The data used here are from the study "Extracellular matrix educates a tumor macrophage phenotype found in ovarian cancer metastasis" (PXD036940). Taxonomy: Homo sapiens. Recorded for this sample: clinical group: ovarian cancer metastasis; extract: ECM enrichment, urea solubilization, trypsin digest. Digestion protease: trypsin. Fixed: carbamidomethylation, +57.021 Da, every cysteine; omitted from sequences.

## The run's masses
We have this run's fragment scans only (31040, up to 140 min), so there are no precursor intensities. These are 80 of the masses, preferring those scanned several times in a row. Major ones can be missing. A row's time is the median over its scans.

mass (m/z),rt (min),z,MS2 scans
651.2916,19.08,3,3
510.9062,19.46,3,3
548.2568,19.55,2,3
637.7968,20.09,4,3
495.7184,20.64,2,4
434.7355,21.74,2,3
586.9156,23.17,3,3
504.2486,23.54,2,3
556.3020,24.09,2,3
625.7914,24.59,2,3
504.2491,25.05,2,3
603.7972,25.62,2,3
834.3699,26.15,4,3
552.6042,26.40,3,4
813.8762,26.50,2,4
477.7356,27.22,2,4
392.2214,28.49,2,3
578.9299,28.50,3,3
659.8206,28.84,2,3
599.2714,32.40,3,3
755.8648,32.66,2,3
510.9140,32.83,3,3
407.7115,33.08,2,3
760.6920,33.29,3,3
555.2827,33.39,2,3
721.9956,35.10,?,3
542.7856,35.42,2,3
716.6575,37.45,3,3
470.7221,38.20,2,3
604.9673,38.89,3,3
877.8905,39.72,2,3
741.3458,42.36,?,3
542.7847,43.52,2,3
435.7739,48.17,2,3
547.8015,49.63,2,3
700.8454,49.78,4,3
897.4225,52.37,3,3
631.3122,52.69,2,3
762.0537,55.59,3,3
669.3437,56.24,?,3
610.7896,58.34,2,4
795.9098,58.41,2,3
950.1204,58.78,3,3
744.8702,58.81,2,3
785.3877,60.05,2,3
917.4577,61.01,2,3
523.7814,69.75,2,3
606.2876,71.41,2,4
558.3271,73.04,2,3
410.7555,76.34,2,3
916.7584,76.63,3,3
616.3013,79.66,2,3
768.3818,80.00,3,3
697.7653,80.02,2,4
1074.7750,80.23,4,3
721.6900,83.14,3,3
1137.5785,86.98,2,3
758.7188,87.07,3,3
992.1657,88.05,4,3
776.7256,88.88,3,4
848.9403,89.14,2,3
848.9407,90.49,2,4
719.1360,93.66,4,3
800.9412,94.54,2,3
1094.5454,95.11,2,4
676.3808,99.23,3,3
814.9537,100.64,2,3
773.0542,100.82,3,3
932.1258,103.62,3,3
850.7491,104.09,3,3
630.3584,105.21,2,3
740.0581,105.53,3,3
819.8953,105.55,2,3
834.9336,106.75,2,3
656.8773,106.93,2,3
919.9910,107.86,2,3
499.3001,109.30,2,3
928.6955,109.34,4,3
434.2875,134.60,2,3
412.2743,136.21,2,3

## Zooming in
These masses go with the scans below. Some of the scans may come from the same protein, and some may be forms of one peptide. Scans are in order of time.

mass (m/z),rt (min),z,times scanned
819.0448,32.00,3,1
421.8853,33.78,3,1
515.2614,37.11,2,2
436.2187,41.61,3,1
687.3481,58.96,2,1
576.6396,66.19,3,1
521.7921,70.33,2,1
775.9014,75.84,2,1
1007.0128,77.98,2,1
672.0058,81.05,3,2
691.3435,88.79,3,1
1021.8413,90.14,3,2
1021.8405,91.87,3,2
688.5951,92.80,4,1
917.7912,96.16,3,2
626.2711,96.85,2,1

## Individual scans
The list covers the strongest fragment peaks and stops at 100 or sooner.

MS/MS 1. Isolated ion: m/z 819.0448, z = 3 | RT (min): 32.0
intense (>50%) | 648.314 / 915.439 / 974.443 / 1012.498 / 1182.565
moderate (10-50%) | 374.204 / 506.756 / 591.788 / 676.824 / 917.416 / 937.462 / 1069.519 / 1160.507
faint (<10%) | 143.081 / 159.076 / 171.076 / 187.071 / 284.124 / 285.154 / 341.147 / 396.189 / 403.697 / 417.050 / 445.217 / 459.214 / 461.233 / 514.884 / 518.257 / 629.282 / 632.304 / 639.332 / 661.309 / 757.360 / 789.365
Explained peaks: 374.20 is y4, 461.23 is y5, 518.26 is y6, 632.30 is y7, 915.44 is y10, 1012.50 is y11, 506.76 is y11 2+, 1069.52 is y12, 1182.57 is y13, 591.79 is y13 2+, 648.31 is y14 2+, 676.82 is y15 2+, 937.46 is y21 2+, 187.07 is b2, 284.12 is b3, 341.15 is b4, 1160.51 is b13, 159.08 is a2, 143.08 is internal GP[Oxidation]-CO, 171.08 is internal GP[Oxidation], 285.15 is internal GIN, 396.19 is internal PGP[Oxidation]Q
Candidate peptides:
1. GEPGP[Oxidation]QGHAGAQGP[Oxidation]P[Oxidation]GPP[Oxidation]GINGSP[Oxidation]GGK, probability 45%
2. GEP[Oxidation]GPQGHAGAQGP[Oxidation]P[Oxidation]GPP[Oxidation]GINGSP[Oxidation]GGK, probability 20%
The site of the modification is ambiguous.

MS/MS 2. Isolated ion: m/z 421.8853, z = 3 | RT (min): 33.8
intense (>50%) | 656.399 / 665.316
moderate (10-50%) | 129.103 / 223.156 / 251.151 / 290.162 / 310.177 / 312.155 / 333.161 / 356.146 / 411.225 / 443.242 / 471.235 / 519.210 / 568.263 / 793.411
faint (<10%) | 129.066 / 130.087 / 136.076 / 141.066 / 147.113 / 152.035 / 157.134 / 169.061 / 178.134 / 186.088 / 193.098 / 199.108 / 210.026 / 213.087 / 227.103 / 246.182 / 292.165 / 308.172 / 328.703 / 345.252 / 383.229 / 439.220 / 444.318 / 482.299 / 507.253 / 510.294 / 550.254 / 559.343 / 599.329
Explained peaks: 147.11 is y1, 310.18 is y2, 439.22 is y3, 568.26 is y4, 665.32 is y5, 333.16 is y5 2+, 793.41 is y6, 507.25 is y8 2+, 251.15 is b2, 308.17 is b3, 471.24 is b4, 599.33 is b5, 129.10 is y1-H2O, 130.09 is y1-NH3, 292.17 is y2-H2O, 550.25 is y4-H2O, 290.16 is b3-H2O, 223.16 is a2, 443.24 is a4, 199.11 is internal PE-CO, 227.10 is internal PE, 356.15 is internal PEE, 519.21 is internal PEEY, 136.08 is immonium Y
Candidate peptides:
1. HLGYKPEEYK, probability 99%

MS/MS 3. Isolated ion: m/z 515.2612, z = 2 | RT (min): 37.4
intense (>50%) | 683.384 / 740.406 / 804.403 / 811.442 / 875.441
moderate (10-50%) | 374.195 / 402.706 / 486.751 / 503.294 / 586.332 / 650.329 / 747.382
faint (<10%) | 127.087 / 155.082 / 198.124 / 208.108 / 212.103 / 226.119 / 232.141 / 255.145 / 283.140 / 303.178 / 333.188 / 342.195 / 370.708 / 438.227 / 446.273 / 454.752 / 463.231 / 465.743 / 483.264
Explained peaks: 232.14 is y2, 333.19 is y3, 446.27 is y4, 503.29 is y5, 650.33 is y6, 747.38 is y7, 374.20 is y7 2+, 804.40 is y8, 402.71 is y8 2+, 875.44 is y9, 438.23 is y9 2+, 486.75 is y10 2+, 155.08 is b2, 226.12 is b3, 283.14 is b4, 586.33 is y6-CH4SO, 683.38 is y7-CH4SO, 342.20 is y7-CH4SO 2+, 740.41 is y8-CH4SO, 370.71 is y8-CH4SO 2+, 811.44 is y9-CH4SO, 454.75 is y10-CH4SO 2+, 208.11 is b3-H2O, 463.23 is b6-CH4SO, 127.09 is a2, 198.12 is a3, 255.15 is a4, 483.26 is prec-CH4SO 2+
Candidate peptides:
1. GPAGPM[Oxidation]GLTGR, probability 98%

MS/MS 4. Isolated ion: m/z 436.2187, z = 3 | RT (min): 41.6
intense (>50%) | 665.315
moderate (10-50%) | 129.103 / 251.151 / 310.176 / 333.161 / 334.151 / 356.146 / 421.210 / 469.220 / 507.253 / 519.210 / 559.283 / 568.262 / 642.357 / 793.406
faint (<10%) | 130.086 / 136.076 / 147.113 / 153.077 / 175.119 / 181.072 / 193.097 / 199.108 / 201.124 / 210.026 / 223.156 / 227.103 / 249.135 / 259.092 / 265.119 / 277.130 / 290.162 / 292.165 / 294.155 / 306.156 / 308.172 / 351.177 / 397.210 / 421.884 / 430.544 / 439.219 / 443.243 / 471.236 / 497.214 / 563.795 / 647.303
Relative to scan 2, this peptide measures about 43.00 Da heavier. Shared peaks include scan 2's y1, y2, y3, y4, y5, y5 2+, y6 and y8 2+. Moved by the same mass: that scan's b2 to 294.16, b3 to 351.18.
Explained peaks: 147.11 is y1, 310.18 is y2, 439.22 is y3, 568.26 is y4, 665.32 is y5, 333.16 is y5 2+, 793.41 is y6, 397.21 is y6 2+, 507.25 is y8 2+, 563.80 is y9 2+, 181.07 is b1, 294.16 is b2, 351.18 is b3, 129.10 is y1-H2O, 130.09 is y1-NH3, 292.17 is y2-H2O, 421.21 is y3-H2O, 647.30 is y5-H2O, 153.08 is a1, 430.54 is prec-NH3 3+, 199.11 is internal PE-CO, 227.10 is internal PE, 259.09 is internal EE, 356.15 is internal PEE, 519.21 is internal PEEY, 136.08 is immonium Y
Candidate peptides:
1. [Carbamyl]-HLGYKPEEYK, probability 90%

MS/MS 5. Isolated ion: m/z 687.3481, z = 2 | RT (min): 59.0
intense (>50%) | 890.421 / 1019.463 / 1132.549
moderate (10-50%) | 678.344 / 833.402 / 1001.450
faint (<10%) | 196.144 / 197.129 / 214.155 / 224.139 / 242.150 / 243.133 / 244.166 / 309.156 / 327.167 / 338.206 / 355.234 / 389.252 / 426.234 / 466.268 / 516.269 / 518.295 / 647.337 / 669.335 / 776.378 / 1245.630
Explained peaks: 389.25 is y3, 518.30 is y4, 647.34 is y5, 776.38 is y6, 833.40 is y7, 890.42 is y8, 1019.46 is y9, 1132.55 is y10, 1245.63 is y11, 242.15 is b2, 355.23 is b3, 1001.45 is y9-H2O, 224.14 is b2-H2O, 338.21 is b3-NH3, 466.27 is b4-H2O, 214.16 is a2, 678.34 is prec-H2O 2+, 243.13 is internal LE
Candidate peptides:
1. QLLEGGEEETLR, probability 99%

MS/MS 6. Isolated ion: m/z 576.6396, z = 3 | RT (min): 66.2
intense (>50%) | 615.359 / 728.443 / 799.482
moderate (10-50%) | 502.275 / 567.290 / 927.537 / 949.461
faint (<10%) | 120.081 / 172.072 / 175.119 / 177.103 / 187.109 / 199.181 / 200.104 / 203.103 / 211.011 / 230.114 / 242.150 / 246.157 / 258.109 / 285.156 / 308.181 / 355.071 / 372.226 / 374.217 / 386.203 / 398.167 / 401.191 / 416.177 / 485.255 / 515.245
Explained peaks: 175.12 is y1, 246.16 is y2, 374.22 is y3, 502.28 is y4, 615.36 is y5, 308.18 is y5 2+, 728.44 is y6, 799.48 is y7, 927.54 is y8, 187.11 is b2, 386.20 is b4, 515.25 is b5, 200.10 is internal AQ, 230.11 is internal QE-CO, 242.15 is internal LQ, 258.11 is internal QE, 416.18 is internal SAQE
Candidate peptides:
1. VSAQESQAQAILQQAR, probability 99%

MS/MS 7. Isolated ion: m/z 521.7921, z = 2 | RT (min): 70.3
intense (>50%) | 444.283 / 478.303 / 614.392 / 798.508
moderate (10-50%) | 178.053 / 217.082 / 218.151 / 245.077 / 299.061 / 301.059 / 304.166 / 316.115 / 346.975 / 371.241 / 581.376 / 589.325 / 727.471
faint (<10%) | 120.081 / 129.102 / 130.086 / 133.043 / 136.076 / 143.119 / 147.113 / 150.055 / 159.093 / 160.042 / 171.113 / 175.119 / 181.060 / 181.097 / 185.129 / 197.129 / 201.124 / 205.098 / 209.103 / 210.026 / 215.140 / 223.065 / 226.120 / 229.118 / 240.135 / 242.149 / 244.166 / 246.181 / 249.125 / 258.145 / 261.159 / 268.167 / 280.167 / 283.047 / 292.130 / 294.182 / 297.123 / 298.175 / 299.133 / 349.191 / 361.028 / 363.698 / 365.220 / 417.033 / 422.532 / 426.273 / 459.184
Explained peaks: 147.11 is y1, 246.18 is y2, 444.28 is y4, 614.39 is y6, 727.47 is y7, 798.51 is y8, 245.08 is b2, 316.12 is b3, 129.10 is y1-H2O, 130.09 is y1-NH3, 426.27 is y4-H2O, 217.08 is a2, 143.12 is internal LG-CO, 171.11 is internal LG, 185.13 is internal AL, 201.12 is internal TV, 242.15 is internal ALG, 268.17 is internal GLP, 280.17 is internal PTV-H2O, 298.18 is internal PTV
Candidate peptides:
1. DEALGLPTVK, probability 99%

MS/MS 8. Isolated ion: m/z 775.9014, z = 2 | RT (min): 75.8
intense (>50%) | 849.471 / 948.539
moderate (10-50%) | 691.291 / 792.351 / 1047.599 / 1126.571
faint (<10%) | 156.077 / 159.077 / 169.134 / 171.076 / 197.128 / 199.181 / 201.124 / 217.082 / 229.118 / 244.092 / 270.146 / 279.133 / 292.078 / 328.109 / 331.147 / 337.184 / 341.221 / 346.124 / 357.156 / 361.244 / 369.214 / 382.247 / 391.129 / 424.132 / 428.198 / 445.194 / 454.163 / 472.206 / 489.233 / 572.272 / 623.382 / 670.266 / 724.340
Explained peaks: 361.24 is y3, 623.38 is y5, 849.47 is y7, 948.54 is y8, 1047.60 is y9, 159.08 is b2, 169.13 is internal VP-CO, 197.13 is internal VP, 201.12 is internal VT, 217.08 is internal SE, 229.12 is internal EV, 346.12 is internal SEE, 445.19 is internal SEEV, 489.23 is internal VPEY
Candidate peptides:
1. SASEEVVPEYVTLK, probability 85%

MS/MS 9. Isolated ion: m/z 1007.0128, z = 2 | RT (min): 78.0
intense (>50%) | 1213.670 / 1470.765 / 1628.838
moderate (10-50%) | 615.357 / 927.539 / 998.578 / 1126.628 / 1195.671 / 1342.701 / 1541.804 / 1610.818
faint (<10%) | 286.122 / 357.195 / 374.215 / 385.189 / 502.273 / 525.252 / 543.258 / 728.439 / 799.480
Relative to scan 6, this peptide measures about 285.11 Da heavier. Recurring here: that scan's y3, y4, y5, y6, y7 and y8.
Explained peaks: 374.22 is y3, 502.27 is y4, 615.36 is y5, 728.44 is y6, 799.48 is y7, 927.54 is y8, 998.58 is y9, 1126.63 is y10, 1213.67 is y11, 1342.70 is y12, 1470.77 is y13, 1541.80 is y14, 1628.84 is y15, 286.12 is b3, 385.19 is b4, 543.26 is b6, 1610.82 is y15-H2O, 525.25 is b6-H2O, 357.20 is a4
Candidate peptides:
1. GPMVSAQESQAQAILQQAR, probability 99%

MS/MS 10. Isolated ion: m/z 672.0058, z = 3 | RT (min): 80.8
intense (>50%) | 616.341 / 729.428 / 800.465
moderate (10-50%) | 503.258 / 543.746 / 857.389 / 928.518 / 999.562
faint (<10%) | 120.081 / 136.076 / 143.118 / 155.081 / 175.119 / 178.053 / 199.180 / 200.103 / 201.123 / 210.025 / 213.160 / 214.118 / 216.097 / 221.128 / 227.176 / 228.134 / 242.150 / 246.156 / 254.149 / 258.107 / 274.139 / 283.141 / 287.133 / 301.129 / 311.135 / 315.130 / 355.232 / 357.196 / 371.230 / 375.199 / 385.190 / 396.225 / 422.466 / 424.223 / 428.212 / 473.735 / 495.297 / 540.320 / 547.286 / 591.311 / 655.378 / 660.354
Against scan 9, the neutral mass is about 0.98 Da heavier. The peaks in common include that scan's b4. Moved by the same mass: scan 9's y3 to 375.20, y4 to 503.26, y5 to 616.34, y6 to 729.43, y7 to 800.47.
Explained peaks: 175.12 is y1, 246.16 is y2, 375.20 is y3, 503.26 is y4, 616.34 is y5, 729.43 is y6, 800.47 is y7, 928.52 is y8, 999.56 is y9, 155.08 is b2, 385.19 is b4, 357.20 is a4, 199.18 is internal IL-CO, 200.10 is internal AQ, 216.10 is internal SQ, 227.18 is internal IL, 242.15 is internal LQ, 258.11 is internal QE, 287.13 is internal SAQ, 355.23 is internal ILQ
Candidate peptides:
1. GPMVSAQESQAQAILQQ[Deamidated]AR, probability 95%
2. GPMVSAQESQAQAILQ[Deamidated]QAR, probability 5%
The site of the modification is ambiguous.

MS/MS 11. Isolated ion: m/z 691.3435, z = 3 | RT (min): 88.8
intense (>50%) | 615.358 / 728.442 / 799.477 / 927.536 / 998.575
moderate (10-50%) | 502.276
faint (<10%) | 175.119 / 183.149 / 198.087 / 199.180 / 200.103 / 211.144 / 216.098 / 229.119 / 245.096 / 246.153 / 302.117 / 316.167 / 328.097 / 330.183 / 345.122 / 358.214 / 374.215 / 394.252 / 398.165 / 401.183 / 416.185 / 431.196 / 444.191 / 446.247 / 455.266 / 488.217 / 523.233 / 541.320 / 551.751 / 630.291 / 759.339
Against scan 9, this peptide measures about 59.00 Da heavier. Recurring here: that scan's y3, y4, y5, y6, y7, y8 and y9. Moved by the same mass: scan 9's b3 to 345.12, b4 to 444.19.
Explained peaks: 175.12 is y1, 246.15 is y2, 374.22 is y3, 502.28 is y4, 615.36 is y5, 728.44 is y6, 799.48 is y7, 927.54 is y8, 998.58 is y9, 198.09 is b2, 345.12 is b3, 444.19 is b4, 200.10 is internal AQ, 216.10 is internal SQ, 245.10 is internal PM[Oxidation], 431.20 is internal PM[Oxidation]VS, 630.29 is internal PM[Oxidation]VSAQ
Candidate peptides:
1. [Carbamyl]-GPM[Oxidation]VSAQESQAQAILQQAR, probability 65%
2. [Carbamyl]-GP[Oxidation]MVSAQESQAQAILQQAR, probability 5%
The site of the modification is ambiguous.

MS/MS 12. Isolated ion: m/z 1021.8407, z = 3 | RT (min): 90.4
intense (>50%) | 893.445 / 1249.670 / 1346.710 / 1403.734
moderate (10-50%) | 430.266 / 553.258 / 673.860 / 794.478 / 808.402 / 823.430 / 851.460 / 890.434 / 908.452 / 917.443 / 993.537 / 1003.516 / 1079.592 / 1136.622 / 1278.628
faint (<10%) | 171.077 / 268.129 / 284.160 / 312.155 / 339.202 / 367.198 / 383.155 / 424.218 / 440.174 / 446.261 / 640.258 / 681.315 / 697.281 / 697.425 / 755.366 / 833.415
Explained peaks: 430.27 is y4, 697.43 is y7, 794.48 is y8, 1079.59 is y11, 1136.62 is y12, 1249.67 is y13, 1346.71 is y14, 673.86 is y14 2+, 1403.73 is y15, 808.40 is y17 2+, 893.45 is y19 2+, 284.16 is b3, 908.45 is b10, 1278.63 is b14, 833.42 is b9-H2O, 890.43 is b10-H2O, 1003.52 is b11-H2O, 171.08 is internal P[Oxidation]G, 268.13 is internal P[Oxidation]GP, 367.20 is internal P[Oxidation]GPV, 383.16 is internal P[Oxidation]GPD, 424.22 is internal P[Oxidation]GPVG, 440.17 is internal P[Oxidation]GPDG, 553.26 is internal P[Oxidation]GPVGE
Candidate peptides:
1. GIP[Oxidation]GPVGEQGLP[Oxidation]GSP[Oxidation]GPDGPP[Oxidation]GPMGPPGLP[Oxidation]GLK, probability 35%

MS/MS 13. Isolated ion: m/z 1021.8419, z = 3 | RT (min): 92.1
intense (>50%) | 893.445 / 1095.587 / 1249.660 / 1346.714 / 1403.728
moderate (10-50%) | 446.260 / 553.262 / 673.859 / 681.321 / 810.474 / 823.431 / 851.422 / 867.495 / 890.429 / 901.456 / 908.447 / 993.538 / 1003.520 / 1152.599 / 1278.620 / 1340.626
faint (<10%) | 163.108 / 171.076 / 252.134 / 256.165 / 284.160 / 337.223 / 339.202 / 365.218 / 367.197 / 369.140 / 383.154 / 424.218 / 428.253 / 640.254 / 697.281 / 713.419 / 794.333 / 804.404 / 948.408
Explained peaks: 713.42 is y7, 810.47 is y8, 867.50 is y9, 1095.59 is y11, 1152.60 is y12, 1249.66 is y13, 1346.71 is y14, 673.86 is y14 2+, 1403.73 is y15, 893.45 is y19 2+, 284.16 is b3, 851.42 is b9, 908.45 is b10, 1278.62 is b14, 890.43 is b10-H2O, 1003.52 is b11-H2O, 256.17 is a3, 823.43 is a9, 171.08 is internal P[Oxidation]G, 252.13 is internal GPP, 367.20 is internal P[Oxidation]GPV, 383.15 is internal P[Oxidation]GPD, 424.22 is internal P[Oxidation]GPVG, 553.26 is internal P[Oxidation]GPVGE
Candidate peptides:
1. GIP[Oxidation]GPVGEQGLP[Oxidation]GSP[Oxidation]GPDGPPGPMGPP[Oxidation]GLP[Oxidation]GLK, probability 35%

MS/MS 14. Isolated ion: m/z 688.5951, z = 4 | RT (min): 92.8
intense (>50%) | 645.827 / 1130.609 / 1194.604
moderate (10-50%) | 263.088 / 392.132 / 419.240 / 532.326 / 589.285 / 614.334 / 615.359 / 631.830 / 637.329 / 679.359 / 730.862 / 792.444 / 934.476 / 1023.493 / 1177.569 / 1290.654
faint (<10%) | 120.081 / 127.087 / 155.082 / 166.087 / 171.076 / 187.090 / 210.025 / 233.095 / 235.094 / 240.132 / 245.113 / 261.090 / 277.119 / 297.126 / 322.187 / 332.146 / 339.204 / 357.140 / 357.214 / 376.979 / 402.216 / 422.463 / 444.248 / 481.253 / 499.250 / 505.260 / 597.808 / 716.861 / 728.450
Explained peaks: 322.19 is y2, 419.24 is y3, 532.33 is y4, 679.36 is y5, 792.44 is y6, 1194.60 is y10, 597.81 is y10 2+, 155.08 is b2, 481.25 is b5, 934.48 is b10, 1177.57 is b13, 589.29 is b13 2+, 1290.65 is b14, 645.83 is b14 2+, 730.86 is b16 2+, 402.22 is y3-NH3, 615.36 is y5-CH4SO, 728.45 is y6-CH4SO, 1130.61 is y10-CH4SO, 637.33 is y11-H2O 2+, 127.09 is a2, 240.13 is a3, 171.08 is internal P[Oxidation]G, 233.10 is internal TM, 357.14 is internal P[Oxidation]GAD, 120.08 is immonium F
Candidate peptides:
1. GPP[Oxidation]GRP[Oxidation]GLP[Oxidation]GADGLP[Oxidation]GPP[Oxidation]GTMLM[Oxidation]LPFR, probability 35%

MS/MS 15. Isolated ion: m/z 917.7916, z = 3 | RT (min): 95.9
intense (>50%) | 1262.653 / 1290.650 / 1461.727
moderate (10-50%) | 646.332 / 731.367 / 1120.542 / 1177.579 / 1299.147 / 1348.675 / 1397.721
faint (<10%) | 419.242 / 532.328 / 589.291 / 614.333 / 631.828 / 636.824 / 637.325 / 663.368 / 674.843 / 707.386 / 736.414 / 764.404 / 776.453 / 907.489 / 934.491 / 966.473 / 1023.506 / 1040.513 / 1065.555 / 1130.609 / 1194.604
Explained peaks: 419.24 is y3, 532.33 is y4, 663.37 is y5, 776.45 is y6, 907.49 is y7, 1065.56 is y9, 646.33 is y11 2+, 1348.68 is y12, 674.84 is y12 2+, 1461.73 is y13, 731.37 is y13 2+, 1299.15 is y25 2+, 764.40 is b8, 934.49 is b10, 1120.54 is b12, 1177.58 is b13, 589.29 is b13 2+, 1290.65 is b14, 637.33 is y11-H2O 2+, 636.82 is b14-H2O 2+, 736.41 is a8, 1262.65 is a14
Candidate peptides:
1. GPP[Oxidation]GRP[Oxidation]GLP[Oxidation]GADGLP[Oxidation]GP[Oxidation]P[Oxidation]GTMLMLPFR, probability 40%
2. GPP[Oxidation]GRP[Oxidation]GLP[Oxidation]GADGLP[Oxidation]GPP[Oxidation]GTM[Oxidation]LMLPFR, probability 25%
The site of the modification is ambiguous.

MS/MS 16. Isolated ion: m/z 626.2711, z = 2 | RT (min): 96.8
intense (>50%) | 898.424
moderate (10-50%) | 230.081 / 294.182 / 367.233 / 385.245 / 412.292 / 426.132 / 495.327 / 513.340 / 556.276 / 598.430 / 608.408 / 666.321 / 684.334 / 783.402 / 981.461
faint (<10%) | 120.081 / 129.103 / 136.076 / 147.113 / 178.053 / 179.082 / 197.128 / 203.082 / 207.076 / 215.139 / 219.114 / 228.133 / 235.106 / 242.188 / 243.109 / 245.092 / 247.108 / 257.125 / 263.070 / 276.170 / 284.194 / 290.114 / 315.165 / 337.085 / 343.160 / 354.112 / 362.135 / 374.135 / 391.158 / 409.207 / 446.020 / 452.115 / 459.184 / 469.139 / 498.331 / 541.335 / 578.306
Explained peaks: 147.11 is y1, 294.18 is y2, 409.21 is y3, 556.28 is y4, 684.33 is y5, 783.40 is y6, 898.42 is y7, 207.08 is b1, 354.11 is b2, 469.14 is b3, 129.10 is y1-H2O, 276.17 is y2-H2O, 666.32 is y5-H2O, 981.46 is y8-CH4SO, 290.11 is b2-CH4SO, 179.08 is a1, 228.13 is internal VQ, 263.07 is internal M[Oxidation]D, 343.16 is internal DVQ, 362.14 is internal M[Oxidation]DV, 391.16 is internal QFD, 120.08 is immonium F, 136.08 is immonium Y
Candidate peptides:
1. [Carbamyl]-YM[Oxidation]DVQFDFK, probability 80%

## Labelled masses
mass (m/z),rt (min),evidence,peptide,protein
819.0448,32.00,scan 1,GEPGP[Oxidation]QGHAGAQGP[Oxidation]P[Oxidation]GPP[Oxidation]GINGSP[Oxidation]GGK (only a guess),"COL3A1, if the peptide is right"
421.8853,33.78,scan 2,HLGYKPEEYK,MYO1C
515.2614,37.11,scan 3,GPAGPM[Oxidation]GLTGR,COL5A1
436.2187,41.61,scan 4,[Carbamyl]-HLGYKPEEYK,MYO1C
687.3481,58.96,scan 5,QLLEGGEEETLR,MYO1C
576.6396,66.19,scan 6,VSAQESQAQAILQQAR,COL5A1
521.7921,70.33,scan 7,DEALGLPTVK,MMUT
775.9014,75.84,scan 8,SASEEVVPEYVTLK,TMX3
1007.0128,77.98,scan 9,GPMVSAQESQAQAILQQAR,COL5A1
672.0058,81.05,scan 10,GPMVSAQESQAQAILQQ[Deamidated]AR (site uncertain),COL5A1
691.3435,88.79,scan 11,[Carbamyl]-GPM[Oxidation]VSAQESQAQAILQQAR (uncertain),"COL5A1, if the peptide is right"
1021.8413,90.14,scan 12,GIP[Oxidation]GPVGEQGLP[Oxidation]GSP[Oxidation]GPDGPP[Oxidation]GPMGPPGLP[Oxidation]GLK (only a guess),"COL5A1, if the peptide is right"
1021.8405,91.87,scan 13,GIP[Oxidation]GPVGEQGLP[Oxidation]GSP[Oxidation]GPDGPPGPMGPP[Oxidation]GLP[Oxidation]GLK (only a guess),"COL5A1, if the peptide is right"
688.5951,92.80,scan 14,GPP[Oxidation]GRP[Oxidation]GLP[Oxidation]GADGLP[Oxidation]GPP[Oxidation]GTMLM[Oxidation]LPFR (only a guess),"COL5A1 (or a close relative), if the peptide is right"
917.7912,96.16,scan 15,GPP[Oxidation]GRP[Oxidation]GLP[Oxidation]GADGLP[Oxidation]GP[Oxidation]P[Oxidation]GTMLMLPFR (only a guess),"COL5A1 (or a close relative), if the peptide is right"
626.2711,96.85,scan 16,[Carbamyl]-YM[Oxidation]DVQFDFK (uncertain),"MYO1C, if the peptide is right"

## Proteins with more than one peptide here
- Scans 2, 4 and 5: 2 peptides of Unconventional myosin-Ic (MYO1C, O00159). These scans cover residues 242-253 and 700-709 of its 1063 residues. Scan 16 may belong here too.
- Scans 3, 6, 9 and 10: 3 peptides of Collagen alpha-1(V) chain (COL5A1, P20908). These scans cover residues 536-554 and 559-569 of its 1838 residues. Scans 11, 12, 13, 14 and 15 may belong here too.